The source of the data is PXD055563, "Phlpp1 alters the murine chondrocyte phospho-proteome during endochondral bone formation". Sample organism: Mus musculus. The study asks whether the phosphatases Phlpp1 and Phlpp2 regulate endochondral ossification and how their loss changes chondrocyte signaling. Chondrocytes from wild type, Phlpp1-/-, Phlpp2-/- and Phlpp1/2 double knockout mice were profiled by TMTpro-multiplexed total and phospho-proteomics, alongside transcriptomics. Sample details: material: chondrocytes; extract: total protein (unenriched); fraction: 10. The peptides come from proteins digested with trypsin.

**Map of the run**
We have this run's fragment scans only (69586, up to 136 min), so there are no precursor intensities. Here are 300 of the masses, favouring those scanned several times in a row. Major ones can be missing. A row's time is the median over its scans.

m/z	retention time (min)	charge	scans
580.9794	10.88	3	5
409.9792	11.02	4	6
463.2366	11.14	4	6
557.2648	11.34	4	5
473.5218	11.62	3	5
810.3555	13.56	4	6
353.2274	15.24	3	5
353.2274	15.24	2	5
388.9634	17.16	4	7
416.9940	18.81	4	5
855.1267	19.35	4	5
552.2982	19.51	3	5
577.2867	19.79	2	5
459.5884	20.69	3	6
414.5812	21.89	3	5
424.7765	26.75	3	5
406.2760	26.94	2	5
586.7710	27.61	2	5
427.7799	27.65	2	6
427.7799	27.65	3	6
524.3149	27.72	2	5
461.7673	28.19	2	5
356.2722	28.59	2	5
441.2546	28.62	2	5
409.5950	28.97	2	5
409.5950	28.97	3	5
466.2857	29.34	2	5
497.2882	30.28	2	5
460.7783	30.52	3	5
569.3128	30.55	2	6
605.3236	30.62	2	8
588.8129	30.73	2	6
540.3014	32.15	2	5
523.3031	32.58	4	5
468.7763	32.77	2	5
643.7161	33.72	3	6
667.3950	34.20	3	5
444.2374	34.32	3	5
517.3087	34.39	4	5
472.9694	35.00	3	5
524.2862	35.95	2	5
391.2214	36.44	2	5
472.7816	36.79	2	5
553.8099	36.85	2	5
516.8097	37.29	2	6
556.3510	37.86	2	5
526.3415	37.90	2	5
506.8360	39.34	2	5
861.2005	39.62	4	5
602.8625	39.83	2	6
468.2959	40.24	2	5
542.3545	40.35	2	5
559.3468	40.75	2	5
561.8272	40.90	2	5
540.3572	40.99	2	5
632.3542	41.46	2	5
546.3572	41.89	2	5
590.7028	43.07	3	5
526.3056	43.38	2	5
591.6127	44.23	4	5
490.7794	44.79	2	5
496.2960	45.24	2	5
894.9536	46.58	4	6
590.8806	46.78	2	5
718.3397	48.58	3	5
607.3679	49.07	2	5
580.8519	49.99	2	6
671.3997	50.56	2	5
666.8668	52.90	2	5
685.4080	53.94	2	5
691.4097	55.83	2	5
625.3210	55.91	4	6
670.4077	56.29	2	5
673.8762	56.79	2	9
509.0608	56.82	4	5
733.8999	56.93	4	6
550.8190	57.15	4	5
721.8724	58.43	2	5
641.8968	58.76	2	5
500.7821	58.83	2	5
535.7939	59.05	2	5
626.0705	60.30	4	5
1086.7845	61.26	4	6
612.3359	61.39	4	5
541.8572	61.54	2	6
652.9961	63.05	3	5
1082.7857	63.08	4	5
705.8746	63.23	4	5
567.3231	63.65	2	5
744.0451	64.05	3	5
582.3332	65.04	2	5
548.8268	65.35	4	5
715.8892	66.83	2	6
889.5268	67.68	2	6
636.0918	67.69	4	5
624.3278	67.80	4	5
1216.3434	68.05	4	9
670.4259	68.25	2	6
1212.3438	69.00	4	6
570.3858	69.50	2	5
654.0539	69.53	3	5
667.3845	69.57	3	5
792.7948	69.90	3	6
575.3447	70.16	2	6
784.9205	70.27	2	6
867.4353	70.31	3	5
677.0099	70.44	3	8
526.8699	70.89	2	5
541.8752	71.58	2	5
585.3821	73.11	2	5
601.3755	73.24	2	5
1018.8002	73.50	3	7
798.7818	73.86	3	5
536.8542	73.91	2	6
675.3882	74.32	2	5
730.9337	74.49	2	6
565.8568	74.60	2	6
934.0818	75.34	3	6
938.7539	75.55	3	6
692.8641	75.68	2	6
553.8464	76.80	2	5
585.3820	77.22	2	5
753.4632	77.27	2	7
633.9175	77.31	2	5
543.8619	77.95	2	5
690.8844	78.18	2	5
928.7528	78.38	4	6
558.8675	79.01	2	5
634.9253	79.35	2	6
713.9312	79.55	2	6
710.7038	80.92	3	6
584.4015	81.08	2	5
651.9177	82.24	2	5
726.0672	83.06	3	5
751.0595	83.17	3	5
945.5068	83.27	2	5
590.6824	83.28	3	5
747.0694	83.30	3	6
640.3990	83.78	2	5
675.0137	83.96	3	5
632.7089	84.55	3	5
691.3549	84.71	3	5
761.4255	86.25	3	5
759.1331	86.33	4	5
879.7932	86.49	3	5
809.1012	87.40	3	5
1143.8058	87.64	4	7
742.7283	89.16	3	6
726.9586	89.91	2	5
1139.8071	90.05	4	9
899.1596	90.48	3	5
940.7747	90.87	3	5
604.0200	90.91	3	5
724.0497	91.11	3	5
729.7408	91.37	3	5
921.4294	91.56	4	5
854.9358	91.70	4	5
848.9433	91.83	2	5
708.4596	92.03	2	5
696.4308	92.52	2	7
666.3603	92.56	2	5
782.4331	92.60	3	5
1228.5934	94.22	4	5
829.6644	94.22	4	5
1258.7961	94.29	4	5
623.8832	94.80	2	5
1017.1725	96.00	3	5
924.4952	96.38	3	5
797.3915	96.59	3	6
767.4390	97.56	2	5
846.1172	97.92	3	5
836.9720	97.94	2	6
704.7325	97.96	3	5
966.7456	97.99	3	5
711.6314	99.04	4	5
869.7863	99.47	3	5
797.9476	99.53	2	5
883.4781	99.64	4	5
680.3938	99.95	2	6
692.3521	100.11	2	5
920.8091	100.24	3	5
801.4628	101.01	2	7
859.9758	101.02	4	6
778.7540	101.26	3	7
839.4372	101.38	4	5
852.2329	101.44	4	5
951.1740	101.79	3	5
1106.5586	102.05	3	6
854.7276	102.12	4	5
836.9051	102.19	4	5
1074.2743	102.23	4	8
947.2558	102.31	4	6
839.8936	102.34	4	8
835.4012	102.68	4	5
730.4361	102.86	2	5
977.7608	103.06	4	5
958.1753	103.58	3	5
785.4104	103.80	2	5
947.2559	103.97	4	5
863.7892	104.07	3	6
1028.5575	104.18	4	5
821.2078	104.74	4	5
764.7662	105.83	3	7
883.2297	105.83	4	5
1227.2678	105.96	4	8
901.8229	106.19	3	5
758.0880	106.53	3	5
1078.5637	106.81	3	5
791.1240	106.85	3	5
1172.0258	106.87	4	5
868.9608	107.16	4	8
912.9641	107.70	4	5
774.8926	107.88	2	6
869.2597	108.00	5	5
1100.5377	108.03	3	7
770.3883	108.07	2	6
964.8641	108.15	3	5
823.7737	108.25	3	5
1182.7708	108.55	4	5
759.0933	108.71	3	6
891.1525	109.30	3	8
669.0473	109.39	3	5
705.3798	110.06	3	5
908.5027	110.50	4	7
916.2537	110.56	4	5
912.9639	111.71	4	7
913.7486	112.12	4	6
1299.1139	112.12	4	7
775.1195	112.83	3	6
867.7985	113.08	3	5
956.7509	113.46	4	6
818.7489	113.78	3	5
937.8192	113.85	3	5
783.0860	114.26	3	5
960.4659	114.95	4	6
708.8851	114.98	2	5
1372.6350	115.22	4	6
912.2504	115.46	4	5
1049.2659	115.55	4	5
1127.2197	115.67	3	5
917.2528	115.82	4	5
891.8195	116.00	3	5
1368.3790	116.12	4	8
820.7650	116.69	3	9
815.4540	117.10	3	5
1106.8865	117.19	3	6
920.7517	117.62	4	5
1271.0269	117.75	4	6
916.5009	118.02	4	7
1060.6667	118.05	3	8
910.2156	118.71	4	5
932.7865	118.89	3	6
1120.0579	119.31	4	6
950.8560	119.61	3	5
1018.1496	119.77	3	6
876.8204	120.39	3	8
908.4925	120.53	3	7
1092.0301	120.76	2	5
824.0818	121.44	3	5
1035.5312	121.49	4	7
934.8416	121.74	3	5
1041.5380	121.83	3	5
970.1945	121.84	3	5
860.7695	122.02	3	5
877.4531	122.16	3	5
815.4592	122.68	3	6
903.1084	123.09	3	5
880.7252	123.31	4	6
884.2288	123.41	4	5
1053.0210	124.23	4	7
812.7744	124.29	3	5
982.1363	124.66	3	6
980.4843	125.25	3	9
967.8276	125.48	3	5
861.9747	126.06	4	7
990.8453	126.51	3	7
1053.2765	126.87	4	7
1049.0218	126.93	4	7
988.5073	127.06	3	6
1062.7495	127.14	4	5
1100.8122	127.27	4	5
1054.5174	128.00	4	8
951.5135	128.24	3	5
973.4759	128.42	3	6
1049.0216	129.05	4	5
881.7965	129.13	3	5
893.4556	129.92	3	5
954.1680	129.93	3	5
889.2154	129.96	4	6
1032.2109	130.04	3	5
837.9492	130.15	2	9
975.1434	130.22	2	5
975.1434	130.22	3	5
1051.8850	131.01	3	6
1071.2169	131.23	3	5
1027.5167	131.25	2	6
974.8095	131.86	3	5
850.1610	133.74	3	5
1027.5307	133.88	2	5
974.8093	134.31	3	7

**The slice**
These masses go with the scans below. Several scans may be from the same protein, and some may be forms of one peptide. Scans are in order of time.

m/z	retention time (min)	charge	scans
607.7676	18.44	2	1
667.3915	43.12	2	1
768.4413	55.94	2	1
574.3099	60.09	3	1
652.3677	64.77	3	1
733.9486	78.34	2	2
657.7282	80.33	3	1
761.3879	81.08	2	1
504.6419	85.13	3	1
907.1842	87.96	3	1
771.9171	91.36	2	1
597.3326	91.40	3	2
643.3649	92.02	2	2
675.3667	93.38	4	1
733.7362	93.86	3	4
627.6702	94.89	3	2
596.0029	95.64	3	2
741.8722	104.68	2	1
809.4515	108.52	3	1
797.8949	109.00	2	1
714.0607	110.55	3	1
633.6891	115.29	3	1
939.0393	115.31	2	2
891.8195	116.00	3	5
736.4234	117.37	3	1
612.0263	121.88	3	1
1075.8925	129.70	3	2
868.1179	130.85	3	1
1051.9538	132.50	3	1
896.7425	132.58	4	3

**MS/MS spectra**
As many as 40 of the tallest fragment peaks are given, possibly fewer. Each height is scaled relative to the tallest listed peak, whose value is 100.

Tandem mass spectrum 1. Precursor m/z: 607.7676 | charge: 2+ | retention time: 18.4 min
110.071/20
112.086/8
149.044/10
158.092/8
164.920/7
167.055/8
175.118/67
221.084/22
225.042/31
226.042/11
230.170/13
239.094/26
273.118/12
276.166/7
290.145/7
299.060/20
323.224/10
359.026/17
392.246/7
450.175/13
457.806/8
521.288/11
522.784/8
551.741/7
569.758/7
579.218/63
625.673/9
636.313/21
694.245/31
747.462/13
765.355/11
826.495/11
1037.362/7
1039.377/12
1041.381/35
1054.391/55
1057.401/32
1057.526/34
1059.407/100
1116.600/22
Leading candidate: [TMTpro]-TDDEC[Carbamidomethyl]DR
Certainty: 0.99
Assignments: 112.086 [imm R-NH3]; 158.092 [y1-NH3]; 175.118 [y1]; 273.118 [y2-NH3]; 290.145 [y2]; 450.175 [y3]; 521.288 [b2]; 579.218 [y4]; 636.313 [b3]; 694.245 [y5]; 765.355 [b4]

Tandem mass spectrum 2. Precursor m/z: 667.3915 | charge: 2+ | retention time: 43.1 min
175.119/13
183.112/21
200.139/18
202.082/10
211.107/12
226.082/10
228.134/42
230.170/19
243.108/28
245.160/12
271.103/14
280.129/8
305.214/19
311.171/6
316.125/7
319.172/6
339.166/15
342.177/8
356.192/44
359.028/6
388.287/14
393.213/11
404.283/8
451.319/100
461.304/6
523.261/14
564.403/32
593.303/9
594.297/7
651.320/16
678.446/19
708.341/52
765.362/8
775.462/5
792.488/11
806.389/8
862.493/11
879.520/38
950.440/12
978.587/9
Leading candidate: LNQVSNNIK[TMTpro]
Certainty: 0.99
Assignments: 200.139 [a2]; 202.082 [int SN]; 211.107 [b2-NH3]; 228.134 [b2]; 243.108 [int NQ]; 305.214 [tag ion]; 316.125 [int SNN]; 339.166 [b3-NH3]; 342.177 [int NQV]; 356.192 [b3]; 451.319 [y1]; 564.403 [y2]; 678.446 [y3]; 775.462 [y4-NH3]; 792.488 [y4]; 862.493 [y5-NH3]; 879.520 [y5]; 978.587 [y6]

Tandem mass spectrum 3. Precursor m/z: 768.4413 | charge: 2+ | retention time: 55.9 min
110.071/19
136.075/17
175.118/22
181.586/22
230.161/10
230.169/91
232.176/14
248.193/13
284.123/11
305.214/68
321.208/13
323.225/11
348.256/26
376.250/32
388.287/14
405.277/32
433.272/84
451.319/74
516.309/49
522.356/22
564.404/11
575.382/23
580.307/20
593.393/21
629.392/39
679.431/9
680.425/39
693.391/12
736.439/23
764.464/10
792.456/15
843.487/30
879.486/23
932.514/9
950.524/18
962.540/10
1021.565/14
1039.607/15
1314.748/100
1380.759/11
Leading candidate: [TMTpro]-QM[Oxidation]IYSAAK[TMTpro]
Certainty: 0.99
Assignments: 136.075 [imm Y]; 305.214 [tag ion]; 405.277 [a1]; 433.272 [b1]; 451.319 [y1]; 516.309 [b2-CH4SO]; 522.356 [y2]; 575.382 [y3-H2O]; 580.307 [b2]; 593.393 [y3]; 629.392 [b3-CH4SO]; 680.425 [y4]; 693.391 [b3]; 736.439 [precursor-CH4SO²⁺]; 792.456 [b4-CH4SO]; 843.487 [y5]; 879.486 [b5-CH4SO]; 950.524 [b6-CH4SO]; 1021.565 [b7-CH4SO]; 1039.607 [y7-CH4SO]

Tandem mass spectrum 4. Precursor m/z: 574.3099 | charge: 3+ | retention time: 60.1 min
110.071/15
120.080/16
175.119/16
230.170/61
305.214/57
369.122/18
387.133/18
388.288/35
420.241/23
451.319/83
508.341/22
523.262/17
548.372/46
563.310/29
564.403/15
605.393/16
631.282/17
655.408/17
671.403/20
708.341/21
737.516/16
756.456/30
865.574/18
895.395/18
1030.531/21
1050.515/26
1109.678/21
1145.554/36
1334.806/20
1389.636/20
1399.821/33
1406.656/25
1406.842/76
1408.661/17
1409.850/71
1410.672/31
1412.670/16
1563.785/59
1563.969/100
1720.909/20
Leading candidate: [TMTpro]-DDRFPDYGK[TMTpro]
Certainty: 0.99
Assignments: 120.080 [imm F]; 305.214 [tag ion]; 420.241 [b1]; 451.319 [y1]; 508.341 [y2]; 671.403 [y3]; 1050.515 [b6]; 1720.909 [precursor]

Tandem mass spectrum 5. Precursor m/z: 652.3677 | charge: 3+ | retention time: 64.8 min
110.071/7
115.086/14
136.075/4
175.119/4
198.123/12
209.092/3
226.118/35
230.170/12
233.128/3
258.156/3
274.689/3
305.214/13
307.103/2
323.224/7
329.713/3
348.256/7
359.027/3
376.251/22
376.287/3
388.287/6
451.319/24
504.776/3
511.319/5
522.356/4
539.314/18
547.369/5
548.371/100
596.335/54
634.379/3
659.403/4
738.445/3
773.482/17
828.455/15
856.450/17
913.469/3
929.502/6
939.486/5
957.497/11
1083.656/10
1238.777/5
Leading candidate: [TMTpro]-AYGPYTPQPQPK[TMTpro]
Certainty: 0.99
Assignments: 136.075 [imm Y]; 198.123 [int PQ-CO]; 226.118 [int PQ]; 274.689 [y2²⁺]; 305.214 [tag ion]; 348.256 [a1]; 376.251 [b1]; 451.319 [y1]; 511.319 [a2]; 539.314 [b2]; 548.371 [y2]; 596.335 [b3]; 659.403 [y3-NH3]; 773.482 [y4]; 828.455 [a5]; 856.450 [b5]; 929.502 [a6]; 939.486 [b6-H2O]; 957.497 [b6]

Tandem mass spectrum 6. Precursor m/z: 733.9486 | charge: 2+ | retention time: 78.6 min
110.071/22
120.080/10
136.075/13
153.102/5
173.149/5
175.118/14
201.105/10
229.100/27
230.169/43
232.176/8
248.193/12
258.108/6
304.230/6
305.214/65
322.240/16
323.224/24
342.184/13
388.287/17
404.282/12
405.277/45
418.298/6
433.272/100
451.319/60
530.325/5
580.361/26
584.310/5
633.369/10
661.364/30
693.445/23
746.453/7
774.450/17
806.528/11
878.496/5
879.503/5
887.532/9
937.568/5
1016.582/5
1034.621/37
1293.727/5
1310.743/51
Leading candidate: [TMTpro]-QPMILEK[TMTpro]
Certainty: 0.99
Assignments: 201.105 [int PM-CO]; 229.100 [int PM]; 305.214 [tag ion]; 342.184 [int PMI]; 405.277 [a1]; 433.272 [b1]; 451.319 [y1]; 530.325 [b2]; 580.361 [y2]; 584.310 [int PMILE]; 633.369 [a3]; 661.364 [b3]; 693.445 [y3]; 746.453 [a4]; 774.450 [b4]; 806.528 [y4]; 887.532 [b5]; 937.568 [y5]; 1016.582 [b6]; 1034.621 [y6]

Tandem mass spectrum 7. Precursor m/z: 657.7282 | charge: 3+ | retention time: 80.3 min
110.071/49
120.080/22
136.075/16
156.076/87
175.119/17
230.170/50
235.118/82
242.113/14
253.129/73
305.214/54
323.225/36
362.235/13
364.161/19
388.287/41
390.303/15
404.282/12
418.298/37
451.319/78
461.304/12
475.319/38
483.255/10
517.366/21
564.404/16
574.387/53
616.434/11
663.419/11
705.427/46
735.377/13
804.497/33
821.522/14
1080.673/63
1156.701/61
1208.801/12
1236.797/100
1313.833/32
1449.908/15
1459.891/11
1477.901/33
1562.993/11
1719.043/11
Leading candidate: [TMTpro]-GLVMVK[TMTpro]PGSIQPH
Certainty: 0.99
Assignments: 110.071 [imm H]; 156.076 [y1]; 235.118 [y2-H2O]; 242.113 [int PGS]; 253.129 [y2]; 305.214 [tag ion]; 362.235 [b1]; 364.161 [y3-NH3]; 475.319 [b2]; 483.255 [int PGSIQ]; 574.387 [b3]; 663.419 [int MVK[TMTpro]]; 705.427 [b4]; 735.377 [y7]; 804.497 [b5]; 1208.801 [a6]; 1236.797 [b6]; 1449.908 [a9]; 1459.891 [b9-H2O]; 1477.901 [b9]; 1719.043 [b11]

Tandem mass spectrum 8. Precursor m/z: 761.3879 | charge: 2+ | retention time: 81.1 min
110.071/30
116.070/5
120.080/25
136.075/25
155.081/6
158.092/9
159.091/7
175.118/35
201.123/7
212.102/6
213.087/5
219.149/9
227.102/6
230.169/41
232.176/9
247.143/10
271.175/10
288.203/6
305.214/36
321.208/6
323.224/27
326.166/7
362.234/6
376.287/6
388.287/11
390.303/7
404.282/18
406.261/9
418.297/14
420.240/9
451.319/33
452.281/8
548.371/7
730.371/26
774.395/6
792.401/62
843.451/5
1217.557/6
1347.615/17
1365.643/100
Leading candidate: [TMTpro]-FYDISSGC[Carbamidomethyl]IR
Certainty: 0.99
Assignments: 120.080 [imm F]; 136.075 [imm Y]; 158.092 [y1-NH3]; 175.118 [y1]; 271.175 [y2-NH3]; 288.203 [y2]; 305.214 [tag ion]; 452.281 [b1]; 730.371 [b3]; 774.395 [y7-H2O]; 792.401 [y7]; 843.451 [b4]

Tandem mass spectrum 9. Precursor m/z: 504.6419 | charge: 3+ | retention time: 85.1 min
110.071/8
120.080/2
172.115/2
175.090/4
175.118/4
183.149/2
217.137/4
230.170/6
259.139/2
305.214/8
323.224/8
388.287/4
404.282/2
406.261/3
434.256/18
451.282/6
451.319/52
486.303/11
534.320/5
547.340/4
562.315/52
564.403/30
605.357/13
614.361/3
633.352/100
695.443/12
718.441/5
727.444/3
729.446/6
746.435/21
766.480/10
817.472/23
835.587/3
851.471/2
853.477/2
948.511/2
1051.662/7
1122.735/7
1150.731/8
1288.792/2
Leading candidate: [TMTpro]-EQAIAMLK[TMTpro]
Certainty: 0.99
Assignments: 305.214 [tag ion]; 406.261 [a1]; 434.256 [b1]; 451.319 [y1]; 534.320 [a2]; 562.315 [b2]; 564.403 [y2]; 605.357 [a3]; 633.352 [b3]; 695.443 [y3]; 718.441 [a4]; 746.435 [b4]; 766.480 [y4]; 817.472 [b5]; 948.511 [b6]

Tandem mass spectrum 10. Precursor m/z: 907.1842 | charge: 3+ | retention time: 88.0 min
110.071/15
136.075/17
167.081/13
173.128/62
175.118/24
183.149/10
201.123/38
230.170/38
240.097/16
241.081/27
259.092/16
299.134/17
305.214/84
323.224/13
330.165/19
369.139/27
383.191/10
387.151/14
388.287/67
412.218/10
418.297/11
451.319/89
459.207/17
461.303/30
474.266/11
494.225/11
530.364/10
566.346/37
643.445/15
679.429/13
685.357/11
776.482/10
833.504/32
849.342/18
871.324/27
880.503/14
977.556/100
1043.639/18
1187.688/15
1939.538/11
Leading candidate: SIEEQLGTEIK[TMTpro]PIPSNIDK[TMTpro]
Certainty: 0.99
Assignments: 173.128 [a2]; 201.123 [b2]; 299.134 [int PSN]; 305.214 [tag ion]; 330.165 [b3]; 369.139 [int EEQ-H2O]; 387.151 [int EEQ]; 412.218 [int IPSN]; 451.319 [y1]; 459.207 [b4]; 566.346 [y2]; 643.445 [int IK[TMTpro]P]; 679.429 [y3]; 776.482 [int TEIK[TMTpro]]; 880.503 [y5]; 977.556 [y6]; 1187.688 [y8]

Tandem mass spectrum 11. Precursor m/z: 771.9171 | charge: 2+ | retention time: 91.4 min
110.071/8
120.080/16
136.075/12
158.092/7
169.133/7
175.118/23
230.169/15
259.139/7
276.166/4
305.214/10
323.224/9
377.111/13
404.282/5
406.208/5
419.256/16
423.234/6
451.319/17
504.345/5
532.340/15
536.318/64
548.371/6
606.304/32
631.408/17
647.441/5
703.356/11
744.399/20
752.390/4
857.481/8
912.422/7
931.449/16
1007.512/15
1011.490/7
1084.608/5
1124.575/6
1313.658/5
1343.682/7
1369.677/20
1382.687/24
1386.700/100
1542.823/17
Leading candidate: [TMTpro]-NLVC[Carbamidomethyl]TDLFTR
Certainty: 0.99
Assignments: 120.080 [imm F]; 158.092 [y1-NH3]; 175.118 [y1]; 259.139 [y2-NH3]; 276.166 [y2]; 305.214 [tag ion]; 377.111 [int C[Carbamidomethyl]TD]; 406.208 [y3-NH3]; 419.256 [b1]; 423.234 [y3]; 504.345 [a2]; 532.340 [b2]; 536.318 [y4]; 631.408 [b3]; 752.390 [y6]; 912.422 [y7]; 1007.512 [b6]; 1011.490 [y8]; 1124.575 [y9]; 1542.823 [precursor]

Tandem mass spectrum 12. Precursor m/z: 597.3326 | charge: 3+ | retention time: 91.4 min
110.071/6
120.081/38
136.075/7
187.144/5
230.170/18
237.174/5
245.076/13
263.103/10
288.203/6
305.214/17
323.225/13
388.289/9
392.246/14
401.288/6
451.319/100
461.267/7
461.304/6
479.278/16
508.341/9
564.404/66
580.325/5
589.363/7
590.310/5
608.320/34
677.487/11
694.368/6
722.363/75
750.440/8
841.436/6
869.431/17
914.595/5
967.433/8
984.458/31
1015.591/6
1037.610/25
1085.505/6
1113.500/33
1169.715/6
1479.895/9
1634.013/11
Leading candidate: [TMTpro]-SSENFDELLK[TMTpro]
Certainty: 0.99
Assignments: 120.081 [imm F]; 245.076 [int DE]; 263.103 [int FD]; 305.214 [tag ion]; 392.246 [b1]; 451.319 [y1]; 461.267 [b2-H2O]; 479.278 [b2]; 564.404 [y2]; 580.325 [a3]; 590.310 [b3-H2O]; 608.320 [b3]; 677.487 [y3]; 694.368 [a4]; 722.363 [b4]; 841.436 [a5]; 869.431 [b5]; 967.433 [b6-NH3]; 984.458 [b6]; 1085.505 [a7]; 1113.500 [b7]

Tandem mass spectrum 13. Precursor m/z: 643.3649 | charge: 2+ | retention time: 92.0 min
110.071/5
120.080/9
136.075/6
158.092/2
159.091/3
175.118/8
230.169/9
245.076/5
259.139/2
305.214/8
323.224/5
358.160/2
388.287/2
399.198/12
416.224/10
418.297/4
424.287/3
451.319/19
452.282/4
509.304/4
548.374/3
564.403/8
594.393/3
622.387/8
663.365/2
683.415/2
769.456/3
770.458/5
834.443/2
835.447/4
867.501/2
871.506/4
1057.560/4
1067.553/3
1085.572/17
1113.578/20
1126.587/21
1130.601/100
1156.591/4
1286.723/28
Leading candidate: [TMTpro]-FGLFTPGSR
Certainty: 0.99
Assignments: 120.080 [imm F]; 158.092 [y1-NH3]; 175.118 [y1]; 259.139 [y5²⁺]; 305.214 [tag ion]; 399.198 [y4-NH3]; 416.224 [y4]; 424.287 [a1]; 452.282 [b1]; 509.304 [b2]; 594.393 [a3]; 622.387 [b3]; 769.456 [b4]; 834.443 [y8]

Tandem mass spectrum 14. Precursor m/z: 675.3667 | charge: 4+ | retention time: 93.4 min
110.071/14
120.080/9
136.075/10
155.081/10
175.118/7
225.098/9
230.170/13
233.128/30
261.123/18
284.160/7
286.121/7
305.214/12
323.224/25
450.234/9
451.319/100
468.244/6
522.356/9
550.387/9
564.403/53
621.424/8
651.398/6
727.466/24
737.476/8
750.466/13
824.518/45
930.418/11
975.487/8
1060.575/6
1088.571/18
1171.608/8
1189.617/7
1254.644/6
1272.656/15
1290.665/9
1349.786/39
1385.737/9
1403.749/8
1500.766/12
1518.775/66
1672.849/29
Leading candidate: [TMTpro]-HSVESMITTLDPGMAPYIK[TMTpro]
Certainty: 0.99
Assignments: 110.071 [imm H]; 136.075 [imm Y]; 155.081 [int PG]; 233.128 [int PY-CO]; 261.123 [int PY]; 286.121 [int PGM]; 305.214 [tag ion]; 451.319 [y1]; 564.403 [y2]; 727.466 [y3]; 824.518 [y4]; 975.487 [b6]; 1060.575 [a7]; 1088.571 [b7]; 1171.608 [b8-H2O]; 1189.617 [b8]; 1272.656 [b9-H2O]; 1290.665 [b9]; 1385.737 [b10-H2O]; 1403.749 [b10]; 1500.766 [b11-H2O]; 1518.775 [b11]; 1672.849 [b13]

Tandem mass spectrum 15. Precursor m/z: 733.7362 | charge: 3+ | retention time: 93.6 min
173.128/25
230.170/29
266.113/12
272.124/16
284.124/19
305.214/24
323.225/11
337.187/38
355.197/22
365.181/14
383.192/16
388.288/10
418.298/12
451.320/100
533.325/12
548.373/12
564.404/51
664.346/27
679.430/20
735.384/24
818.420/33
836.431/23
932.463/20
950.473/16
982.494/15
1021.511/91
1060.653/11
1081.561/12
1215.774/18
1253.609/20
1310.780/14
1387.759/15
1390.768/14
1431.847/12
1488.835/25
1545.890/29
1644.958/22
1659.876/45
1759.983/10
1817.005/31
Leading candidate: [TMTpro]-ETEATNAILMEQIK[TMTpro]
Certainty: 0.90
Assignments: 305.214 [tag ion]; 451.320 [y1]; 564.404 [y2]; 664.346 [b3]; 735.384 [b4]; 818.420 [b5-H2O]; 836.431 [b5]; 932.463 [b6-H2O]; 950.473 [b6]; 1021.511 [b7]

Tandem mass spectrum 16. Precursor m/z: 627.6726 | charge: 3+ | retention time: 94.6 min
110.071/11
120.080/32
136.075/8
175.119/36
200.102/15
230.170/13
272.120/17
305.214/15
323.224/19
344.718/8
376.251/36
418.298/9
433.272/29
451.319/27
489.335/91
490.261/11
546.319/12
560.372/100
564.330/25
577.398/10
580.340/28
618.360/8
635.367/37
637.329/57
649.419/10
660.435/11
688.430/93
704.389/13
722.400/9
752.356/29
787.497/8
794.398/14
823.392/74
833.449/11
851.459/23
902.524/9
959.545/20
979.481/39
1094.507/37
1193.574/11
Leading candidate: [TMTpro]-ALAQVDGVADFTVDR
Certainty: 0.99
Assignments: 120.080 [imm F]; 175.119 [y1]; 200.102 [int AQ]; 305.214 [tag ion]; 376.251 [b1]; 489.335 [b2]; 490.261 [y4]; 560.372 [b3]; 637.329 [y5]; 660.435 [a4]; 688.430 [b4]; 752.356 [y6]; 787.497 [b5]; 823.392 [y7]; 902.524 [b6]; 959.545 [b7]; 979.481 [y9]; 1094.507 [y10]; 1193.574 [y11]

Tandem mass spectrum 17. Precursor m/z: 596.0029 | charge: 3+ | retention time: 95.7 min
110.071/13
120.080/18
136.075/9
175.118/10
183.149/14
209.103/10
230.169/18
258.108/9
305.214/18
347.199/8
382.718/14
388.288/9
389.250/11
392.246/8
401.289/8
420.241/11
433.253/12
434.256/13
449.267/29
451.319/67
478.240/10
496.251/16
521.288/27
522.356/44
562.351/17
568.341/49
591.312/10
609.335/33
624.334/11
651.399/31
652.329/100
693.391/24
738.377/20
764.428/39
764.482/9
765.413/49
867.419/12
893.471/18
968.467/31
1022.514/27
Leading candidate: [TMTpro]-DTMLQELEAK[TMTpro]
Certainty: 0.99
Assignments: 258.108 [int QE]; 305.214 [tag ion]; 392.246 [a1]; 420.241 [b1]; 451.319 [y1]; 521.288 [b2]; 522.356 [y2]; 624.334 [a3]; 651.399 [y3]; 652.329 [b3]; 764.482 [y4]; 765.413 [b4]; 893.471 [b5]; 1022.514 [b6]

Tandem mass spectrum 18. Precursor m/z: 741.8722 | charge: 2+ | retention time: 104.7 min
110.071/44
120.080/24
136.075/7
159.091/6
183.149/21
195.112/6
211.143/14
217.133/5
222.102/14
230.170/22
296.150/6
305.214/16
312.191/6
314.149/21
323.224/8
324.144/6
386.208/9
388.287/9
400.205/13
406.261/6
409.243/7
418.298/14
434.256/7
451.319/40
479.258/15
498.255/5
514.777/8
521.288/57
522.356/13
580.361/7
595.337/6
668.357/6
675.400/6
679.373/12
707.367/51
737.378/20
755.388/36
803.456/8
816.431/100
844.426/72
Leading candidate: [TMTpro]-TDWHLAFTGM
Certainty: 0.98
Assignments: 110.071 [imm H]; 120.080 [imm F]; 159.091 [imm W]; 305.214 [tag ion]; 406.261 [b1]; 479.258 [b5²⁺]; 514.777 [b6²⁺]; 521.288 [b2]; 679.373 [a3]; 707.367 [b3]; 816.431 [a4]; 844.426 [b4]

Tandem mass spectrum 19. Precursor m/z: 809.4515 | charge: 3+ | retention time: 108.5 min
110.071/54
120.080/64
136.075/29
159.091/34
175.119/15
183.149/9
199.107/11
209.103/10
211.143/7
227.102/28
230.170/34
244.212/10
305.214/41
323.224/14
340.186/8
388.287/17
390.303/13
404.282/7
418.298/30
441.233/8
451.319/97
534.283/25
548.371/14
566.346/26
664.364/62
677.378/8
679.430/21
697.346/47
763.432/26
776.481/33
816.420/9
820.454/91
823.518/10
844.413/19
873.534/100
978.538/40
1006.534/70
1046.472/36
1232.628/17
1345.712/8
Leading candidate: [TMTpro]-IMDVGWPELHAPPLDK[TMTpro]
Certainty: 0.99
Assignments: 110.071 [imm H]; 159.091 [imm W]; 183.149 [int PL-CO]; 199.107 [int PE-CO]; 209.103 [int HA]; 211.143 [int PL]; 227.102 [int PE]; 305.214 [tag ion]; 340.186 [int PEL]; 390.303 [a1]; 418.298 [b1]; 451.319 [y1]; 566.346 [y2]; 664.364 [b3]; 679.430 [y3]; 763.432 [b4]; 776.481 [y4]; 820.454 [b5]; 873.534 [y5]; 978.538 [a6]; 1006.534 [b6]; 1232.628 [b8]; 1345.712 [b9]

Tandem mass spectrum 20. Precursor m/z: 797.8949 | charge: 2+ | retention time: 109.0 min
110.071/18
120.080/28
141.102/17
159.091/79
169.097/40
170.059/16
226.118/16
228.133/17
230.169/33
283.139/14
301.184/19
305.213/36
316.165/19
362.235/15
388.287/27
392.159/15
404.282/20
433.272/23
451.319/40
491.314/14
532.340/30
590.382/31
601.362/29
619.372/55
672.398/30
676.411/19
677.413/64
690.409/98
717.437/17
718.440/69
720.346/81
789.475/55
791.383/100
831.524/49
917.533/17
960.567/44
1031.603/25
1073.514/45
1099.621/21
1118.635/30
Leading candidate: [TMTpro]-GQDDAPAGGIWGF
Certainty: 0.55
Assignments: 120.080 [imm F]; 159.091 [imm W]; 226.118 [int PAG]; 228.133 [int GGI]; 283.139 [int PAGG]; 305.213 [tag ion]; 362.235 [b1]; 720.346 [b4]; 791.383 [b5]; 1073.514 [b9]

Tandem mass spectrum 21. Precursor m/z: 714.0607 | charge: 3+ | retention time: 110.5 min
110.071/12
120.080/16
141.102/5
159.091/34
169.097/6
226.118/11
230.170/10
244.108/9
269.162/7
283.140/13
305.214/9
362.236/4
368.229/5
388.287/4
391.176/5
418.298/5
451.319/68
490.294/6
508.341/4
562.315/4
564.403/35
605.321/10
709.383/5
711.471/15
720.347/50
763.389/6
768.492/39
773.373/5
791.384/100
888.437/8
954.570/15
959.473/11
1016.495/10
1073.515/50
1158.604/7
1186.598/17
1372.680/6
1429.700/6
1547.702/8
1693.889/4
Leading candidate: [TMTpro]-GQDDAPAGGIWGFIK[TMTpro]
Certainty: 0.99
Assignments: 120.080 [imm F]; 141.102 [int AP-CO]; 159.091 [imm W]; 169.097 [int AP]; 226.118 [int PAG]; 244.108 [int WG]; 283.140 [int PAGG]; 305.214 [tag ion]; 362.236 [b1]; 391.176 [int WGF]; 451.319 [y1]; 490.294 [b2]; 564.403 [y2]; 605.321 [b3]; 711.471 [y3]; 720.347 [b4]; 763.389 [a5]; 768.492 [y4]; 773.373 [b5-H2O]; 791.384 [b5]; 888.437 [b6]; 954.570 [y5]; 959.473 [b7]; 1016.495 [b8]; 1073.515 [b9]; 1158.604 [a10]; 1186.598 [b10]; 1372.680 [b11]; 1429.700 [b12]

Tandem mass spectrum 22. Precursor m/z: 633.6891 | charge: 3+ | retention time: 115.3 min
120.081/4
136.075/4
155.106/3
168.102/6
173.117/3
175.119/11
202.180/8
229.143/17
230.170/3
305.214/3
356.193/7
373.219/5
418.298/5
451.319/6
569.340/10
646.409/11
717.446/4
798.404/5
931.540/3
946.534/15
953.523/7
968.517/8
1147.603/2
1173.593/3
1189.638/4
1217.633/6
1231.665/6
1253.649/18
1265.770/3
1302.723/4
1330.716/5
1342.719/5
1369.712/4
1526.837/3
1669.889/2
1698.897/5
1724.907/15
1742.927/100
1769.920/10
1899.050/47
Leading candidate: [TMTpro]-LLDAVDTYIPVPTR with a sodium ion in place of a proton (+21.982 Da) (unlocalised)
Certainty: 0.90
Assignments: 136.075 [imm Y]; 175.119 [y1]; 305.214 [tag ion]; 356.193 [y3-NH3]; 373.219 [y3]; 418.298 [b1]; 569.340 [y5]; 646.409 [b3]; 717.446 [b4]; 946.534 [y8]; 953.523 [b6]; 1189.638 [a8]; 1217.633 [b8]; 1253.649 [y11]; 1302.723 [a9]; 1330.716 [b9]; 1526.837 [b11]; 1899.050 [precursor]

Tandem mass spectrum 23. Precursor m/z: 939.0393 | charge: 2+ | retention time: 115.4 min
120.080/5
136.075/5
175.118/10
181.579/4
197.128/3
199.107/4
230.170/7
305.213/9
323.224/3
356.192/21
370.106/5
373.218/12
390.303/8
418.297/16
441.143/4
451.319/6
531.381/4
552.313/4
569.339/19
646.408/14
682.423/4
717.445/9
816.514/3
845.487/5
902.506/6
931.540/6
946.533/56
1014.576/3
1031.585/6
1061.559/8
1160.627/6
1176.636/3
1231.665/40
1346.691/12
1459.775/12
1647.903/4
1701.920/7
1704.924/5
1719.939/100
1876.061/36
Compared with scan 22, the neutral mass is about 21.98 Da lighter. Shared peaks include that scan's b1, b3, b4, y1, y3, y5 and y8. Moved by the same mass: that scan's b6 to 931.540, y11 to 1231.665.
Leading candidate: [TMTpro]-LLDAVDTYIPVPTR
Certainty: 0.99
Assignments: 136.075 [imm Y]; 175.118 [y1]; 197.128 [int PV]; 199.107 [int PT]; 305.213 [tag ion]; 356.192 [y3-NH3]; 373.218 [y3]; 390.303 [a1]; 418.297 [b1]; 531.381 [b2]; 552.313 [y5-NH3]; 569.339 [y5]; 646.408 [b3]; 682.423 [y6]; 717.445 [b4]; 816.514 [b5]; 845.487 [y7]; 931.540 [b6]; 946.533 [y8]; 1014.576 [b7-H2O]; 1061.559 [y9]; 1160.627 [y10]; 1231.665 [y11]; 1346.691 [y12]; 1459.775 [y13]

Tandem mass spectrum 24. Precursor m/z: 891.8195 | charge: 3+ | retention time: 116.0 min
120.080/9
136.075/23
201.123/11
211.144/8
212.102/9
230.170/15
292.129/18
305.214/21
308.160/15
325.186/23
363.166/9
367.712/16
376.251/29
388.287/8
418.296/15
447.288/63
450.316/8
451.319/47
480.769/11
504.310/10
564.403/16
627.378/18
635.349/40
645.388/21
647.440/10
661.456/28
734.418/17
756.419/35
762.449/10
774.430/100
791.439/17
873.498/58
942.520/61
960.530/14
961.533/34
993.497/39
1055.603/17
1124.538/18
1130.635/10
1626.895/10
Leading candidate: no reliable match

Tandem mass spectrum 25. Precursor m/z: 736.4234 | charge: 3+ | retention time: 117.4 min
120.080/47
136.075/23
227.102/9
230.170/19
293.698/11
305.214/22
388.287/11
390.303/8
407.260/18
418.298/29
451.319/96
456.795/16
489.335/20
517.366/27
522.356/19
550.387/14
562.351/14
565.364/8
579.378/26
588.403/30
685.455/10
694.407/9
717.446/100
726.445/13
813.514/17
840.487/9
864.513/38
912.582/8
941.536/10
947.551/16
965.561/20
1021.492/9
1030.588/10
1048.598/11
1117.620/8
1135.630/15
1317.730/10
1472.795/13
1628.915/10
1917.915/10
Leading candidate: [TMTpro]-LVAEFTTSLTNFQK[TMTpro]
Certainty: 0.99
Assignments: 120.080 [imm F]; 305.214 [tag ion]; 390.303 [a1]; 418.298 [b1]; 451.319 [y1]; 517.366 [b2]; 562.351 [y2-NH3]; 579.378 [y2]; 588.403 [b3]; 717.446 [b4]; 726.445 [y3]; 840.487 [y4]; 864.513 [b5]; 941.536 [y5]; 947.551 [b6-H2O]; 965.561 [b6]; 1048.598 [b7-H2O]; 1135.630 [b8-H2O]; 1472.795 [y10-H2O]

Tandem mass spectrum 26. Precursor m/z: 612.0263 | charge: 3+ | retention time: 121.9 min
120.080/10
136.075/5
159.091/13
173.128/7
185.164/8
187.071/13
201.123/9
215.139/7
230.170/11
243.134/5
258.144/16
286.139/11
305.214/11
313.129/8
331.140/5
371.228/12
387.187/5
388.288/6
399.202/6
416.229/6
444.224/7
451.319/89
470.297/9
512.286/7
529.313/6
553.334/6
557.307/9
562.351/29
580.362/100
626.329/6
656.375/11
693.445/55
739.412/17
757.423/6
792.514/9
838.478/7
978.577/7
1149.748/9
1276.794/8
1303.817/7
Leading candidate: WSGLLVTVGEVLEK[TMTpro]
Certainty: 0.99
Assignments: 159.091 [imm W]; 173.128 [int VT-CO]; 187.071 [int GE]; 201.123 [int VT]; 215.139 [int LE-CO]; 243.134 [int LE]; 258.144 [int SGL]; 286.139 [int VGE]; 305.214 [tag ion]; 313.129 [b3-H2O]; 331.140 [b3]; 371.228 [int SGLL]; 387.187 [int TVGE]; 416.229 [a4]; 444.224 [b4]; 451.319 [y1]; 529.313 [a5]; 557.307 [b5]; 562.351 [y2-H2O]; 580.362 [y2]; 656.375 [b6]; 693.445 [y3]; 739.412 [b7-H2O]; 757.423 [b7]; 792.514 [y4]; 838.478 [b8-H2O]; 978.577 [y6]

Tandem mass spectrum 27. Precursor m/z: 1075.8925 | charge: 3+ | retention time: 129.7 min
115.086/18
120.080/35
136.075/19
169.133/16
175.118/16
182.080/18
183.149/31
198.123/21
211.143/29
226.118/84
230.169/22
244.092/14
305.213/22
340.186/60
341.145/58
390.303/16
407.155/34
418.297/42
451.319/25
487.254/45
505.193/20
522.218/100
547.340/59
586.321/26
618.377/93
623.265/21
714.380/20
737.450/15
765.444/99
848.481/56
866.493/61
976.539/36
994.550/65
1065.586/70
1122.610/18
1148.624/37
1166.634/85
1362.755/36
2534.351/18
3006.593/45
Leading candidate: [TMTpro]-LEAFTQATPVPLEFVQQAQSLTPQDY
Certainty: 0.90
Assignments: 120.080 [imm F]; 136.075 [imm Y]; 182.080 [y1]; 183.149 [int PL-CO]; 198.123 [int PQ-CO]; 211.143 [int PL]; 226.118 [int PQ]; 244.092 [int QD]; 305.213 [tag ion]; 340.186 [int PLE]; 341.145 [int PQD]; 390.303 [a1]; 407.155 [y3-H2O]; 418.297 [b1]; 487.254 [int PLEF]; 505.193 [y4-NH3]; 522.218 [y4]; 547.340 [b2]; 586.321 [int PLEFV]; 618.377 [b3]; 623.265 [y5]; 714.380 [int PLEFVQ]; 737.450 [a4]; 765.444 [b4]; 848.481 [b5-H2O]; 866.493 [b5]; 976.539 [b6-H2O]; 994.550 [b6]; 1065.586 [b7]; 1148.624 [b8-H2O]; 1166.634 [b8]; 1362.755 [b10]

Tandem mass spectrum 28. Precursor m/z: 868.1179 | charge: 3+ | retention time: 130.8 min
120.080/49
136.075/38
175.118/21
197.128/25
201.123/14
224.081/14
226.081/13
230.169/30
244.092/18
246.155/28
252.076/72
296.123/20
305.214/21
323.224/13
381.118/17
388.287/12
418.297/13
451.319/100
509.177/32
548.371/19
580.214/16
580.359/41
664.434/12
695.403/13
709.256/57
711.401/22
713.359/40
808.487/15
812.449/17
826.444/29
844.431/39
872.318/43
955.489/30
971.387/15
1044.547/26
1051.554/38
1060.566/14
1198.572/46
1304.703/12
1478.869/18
Leading candidate: unassigned

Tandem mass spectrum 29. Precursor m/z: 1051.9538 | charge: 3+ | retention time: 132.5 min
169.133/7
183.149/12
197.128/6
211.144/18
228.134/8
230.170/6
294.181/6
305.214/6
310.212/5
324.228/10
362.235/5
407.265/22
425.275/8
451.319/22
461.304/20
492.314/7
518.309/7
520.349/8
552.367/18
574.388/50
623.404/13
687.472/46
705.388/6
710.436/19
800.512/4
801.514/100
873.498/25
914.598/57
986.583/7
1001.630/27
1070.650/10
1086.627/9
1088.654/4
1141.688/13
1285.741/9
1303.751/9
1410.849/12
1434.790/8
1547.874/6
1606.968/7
Leading candidate: [TMTpro]-GVILNISSASGMLPVPLLTIYSATK[TMTpro]
Certainty: 0.99
Assignments: 169.133 [int PV-CO]; 183.149 [int LP-CO]; 197.128 [int PV]; 211.144 [int LP]; 228.134 [int LN]; 294.181 [int PVP]; 305.214 [tag ion]; 310.212 [int LPV]; 324.228 [int PLL]; 362.235 [b1]; 407.265 [int LPVP]; 425.275 [int PLLT]; 451.319 [y1]; 461.304 [b2]; 520.349 [int PVPLL]; 552.367 [y2]; 574.388 [b3]; 623.404 [y3]; 687.472 [b4]; 710.436 [y4]; 801.514 [b5]; 873.498 [y5]; 914.598 [b6]; 986.583 [y6]; 1001.630 [b7]; 1070.650 [b8-H2O]; 1088.654 [b8]; 1141.688 [b9-H2O]; 1285.741 [b11-H2O]; 1303.751 [b11]; 1410.849 [y10]; 1434.790 [b12]; 1547.874 [b13]; 1606.968 [y12]

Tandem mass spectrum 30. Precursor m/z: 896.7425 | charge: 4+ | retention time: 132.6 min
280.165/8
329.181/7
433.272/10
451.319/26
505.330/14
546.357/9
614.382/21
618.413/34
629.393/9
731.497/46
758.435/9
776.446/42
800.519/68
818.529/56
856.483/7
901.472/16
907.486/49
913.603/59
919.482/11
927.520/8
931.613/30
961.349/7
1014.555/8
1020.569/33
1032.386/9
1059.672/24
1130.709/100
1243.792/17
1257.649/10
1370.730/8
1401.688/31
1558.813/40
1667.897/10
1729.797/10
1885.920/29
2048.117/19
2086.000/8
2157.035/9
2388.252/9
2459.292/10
Leading candidate: [TMTpro]-TVLLSLQALLAAAEPDDPQDAVVANQYK[TMTpro] and a sodium ion in place of a proton (+21.982 Da), position not fixed by the fragments
Certainty: 0.90
Assignments: 329.181 [int SLQ]; 451.319 [y1]; 505.330 [b2]; 614.382 [y2]; 618.413 [b3]; 731.497 [b4]; 800.519 [b5-H2O]; 818.529 [b5]; 856.483 [y4]; 913.603 [b6-H2O]; 927.520 [y5]; 931.613 [b6]; 1059.672 [b7]; 1130.709 [b8]; 1243.792 [b9]; 2048.117 [b17]; 2086.000 [y16]; 2157.035 [y17]; 2388.252 [b20]; 2459.292 [b21]

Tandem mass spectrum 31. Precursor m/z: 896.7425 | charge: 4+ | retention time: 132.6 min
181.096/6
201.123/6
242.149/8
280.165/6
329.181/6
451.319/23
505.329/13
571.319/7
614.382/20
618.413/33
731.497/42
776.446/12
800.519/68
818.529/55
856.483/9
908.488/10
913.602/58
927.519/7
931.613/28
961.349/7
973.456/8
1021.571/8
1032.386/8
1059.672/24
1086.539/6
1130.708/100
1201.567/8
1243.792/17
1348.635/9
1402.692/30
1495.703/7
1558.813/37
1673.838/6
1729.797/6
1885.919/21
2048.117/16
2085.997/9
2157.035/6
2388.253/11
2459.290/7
The same neutral mass and time as scan 30, whose b17, b20, b21, y2, y4, y5, y16 and y17 are here too. So it is probably the same peptide, though this scan can't settle it alone.
Leading candidate: no confident match

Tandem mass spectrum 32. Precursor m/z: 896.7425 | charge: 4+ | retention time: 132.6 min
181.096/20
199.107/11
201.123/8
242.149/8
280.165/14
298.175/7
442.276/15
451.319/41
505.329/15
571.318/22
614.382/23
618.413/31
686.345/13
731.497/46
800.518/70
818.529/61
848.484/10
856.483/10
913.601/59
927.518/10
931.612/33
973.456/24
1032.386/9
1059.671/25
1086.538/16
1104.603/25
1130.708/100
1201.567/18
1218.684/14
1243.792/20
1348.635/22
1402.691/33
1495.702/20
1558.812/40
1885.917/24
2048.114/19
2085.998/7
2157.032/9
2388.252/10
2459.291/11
Same precursor as scan 30 and at about the same time. A modification may sit on another residue here, which would move the fragments between the two sites. Recurring here: scan 30's b20, b21, y1, y2, y4, y5, y16 and y17.
Leading candidate: [TMTpro]-TVLLSLQALLAAAEPDDPQDAVVANQYK[TMTpro], carrying a sodium ion in place of a proton (+21.982 Da) at an undetermined site
Certainty: 0.90
Assignments: 201.123 [int LS]; 242.149 [int LQ]; 451.319 [y1]; 505.329 [b2]; 614.382 [y2]; 618.413 [b3]; 731.497 [b4]; 800.518 [b5-H2O]; 818.529 [b5]; 856.483 [y4]; 913.601 [b6-H2O]; 927.518 [y5]; 931.612 [b6]; 1059.671 [b7]; 1130.708 [b8]; 1243.792 [b9]; 1558.812 [y11]; 1885.917 [y14]; 2085.998 [y16]; 2157.032 [y17]; 2388.252 [b20]; 2459.291 [b21]

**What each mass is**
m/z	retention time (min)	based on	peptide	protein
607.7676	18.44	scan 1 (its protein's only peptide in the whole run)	[TMTpro]-TDDEC[Carbamidomethyl]DR	Tnrc18 (rests on one peptide)
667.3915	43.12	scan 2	LNQVSNNIK[TMTpro]	Hsd17b12
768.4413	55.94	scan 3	[TMTpro]-QM[Oxidation]IYSAAK[TMTpro]	Prrc1
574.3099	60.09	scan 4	[TMTpro]-DDRFPDYGK[TMTpro]	Tns3 (or a close relative)
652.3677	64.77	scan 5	[TMTpro]-AYGPYTPQPQPK[TMTpro]	Foxc1
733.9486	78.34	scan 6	[TMTpro]-QPMILEK[TMTpro]	Tufm
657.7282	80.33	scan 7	[TMTpro]-GLVMVK[TMTpro]PGSIQPH	Tufm
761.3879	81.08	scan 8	[TMTpro]-FYDISSGC[Carbamidomethyl]IR	Abcb6
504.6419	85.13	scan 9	[TMTpro]-EQAIAMLK[TMTpro]	Tns3
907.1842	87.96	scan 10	SIEEQLGTEIK[TMTpro]PIPSNIDK[TMTpro]	Ddx6
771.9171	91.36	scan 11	[TMTpro]-NLVC[Carbamidomethyl]TDLFTR	Ddx6
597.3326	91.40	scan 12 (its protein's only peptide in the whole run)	[TMTpro]-SSENFDELLK[TMTpro]	Crabp1 (rests on one peptide)
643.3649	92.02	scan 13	[TMTpro]-FGLFTPGSR	Cpox
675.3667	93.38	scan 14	[TMTpro]-HSVESMITTLDPGMAPYIK[TMTpro]	Prrc1
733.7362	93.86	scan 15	[TMTpro]-ETEATNAILMEQIK[TMTpro]	Gcc2
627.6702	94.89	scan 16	[TMTpro]-ALAQVDGVADFTVDR	Cpox
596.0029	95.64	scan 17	[TMTpro]-DTMLQELEAK[TMTpro]	Gcc2
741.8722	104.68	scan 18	[TMTpro]-TDWHLAFTGM	Prrc1
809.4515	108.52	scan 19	[TMTpro]-IMDVGWPELHAPPLDK[TMTpro]	Tns3
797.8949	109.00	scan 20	[TMTpro]-GQDDAPAGGIWGF (uncertain)	Prrc1, if the peptide is right
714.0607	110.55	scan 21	[TMTpro]-GQDDAPAGGIWGFIK[TMTpro]	Prrc1
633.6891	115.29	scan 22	[TMTpro]-LLDAVDTYIPVPTR, carrying a sodium ion in place of a proton (+21.982 Da) at an undetermined site	Tufm
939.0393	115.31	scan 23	[TMTpro]-LLDAVDTYIPVPTR	Tufm
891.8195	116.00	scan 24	unknown	-
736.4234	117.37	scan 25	[TMTpro]-LVAEFTTSLTNFQK[TMTpro]	Stx7
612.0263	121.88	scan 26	WSGLLVTVGEVLEK[TMTpro]	Prrc1
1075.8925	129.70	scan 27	[TMTpro]-LEAFTQATPVPLEFVQQAQSLTPQDY	Prrc1
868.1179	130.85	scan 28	unknown	-
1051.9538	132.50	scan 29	[TMTpro]-GVILNISSASGMLPVPLLTIYSATK[TMTpro]	Hsd17b12
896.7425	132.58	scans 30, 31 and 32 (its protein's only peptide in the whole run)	[TMTpro]-TVLLSLQALLAAAEPDDPQDAVVANQYK[TMTpro] + a sodium ion in place of a proton (+21.982 Da) (site open)	Ube2k (rests on one peptide)

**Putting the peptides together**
- Scans 2 and 29: 2 peptides of Very-long-chain 3-oxoacyl-CoA reductase (Hsd17b12, O70503). These scans cover residues 87-95 and 182-206 of its 312 residues.
- Scans 3, 14, 18, 21, 26 and 27: 6 peptides of Protein PRRC1 (Prrc1, Q3UPH1). These scans cover residues 202-216, 233-251, 358-383, 387-400, 408-417 and 421-428 of its 443 residues. Scan 20 may belong here too.
- Scans 4, 9 and 19: 3 peptides of Tensin-3 (Tns3, Q5SSZ5). These scans cover residues 68-83, 285-293 and 1175-1182 of its 1440 residues. 1 of the peptides could also come from a close relative.
- Scans 6, 7, 22 and 23: 3 peptides of Elongation factor Tu, mitochondrial (Tufm, Q8BFR5). These scans cover residues 239-252, 337-349 and 412-418 of its 452 residues.
- Scans 10 and 11: 2 peptides of Probable ATP-dependent RNA helicase DDX6 (Ddx6, P54823). These scans cover residues 387-396 and 448-466 of its 483 residues.
- Scans 13 and 16: 2 peptides of Oxygen-dependent coproporphyrinogen-III oxidase, mitochondrial (Cpox, P36552). These scans cover residues 155-169 and 394-402 of its 443 residues.
- Scans 15 and 17: 2 peptides of GRIP and coiled-coil domain-containing protein 2 (Gcc2, Q8CHG3). These scans cover residues 574-583 and 1577-1590 of its 1680 residues.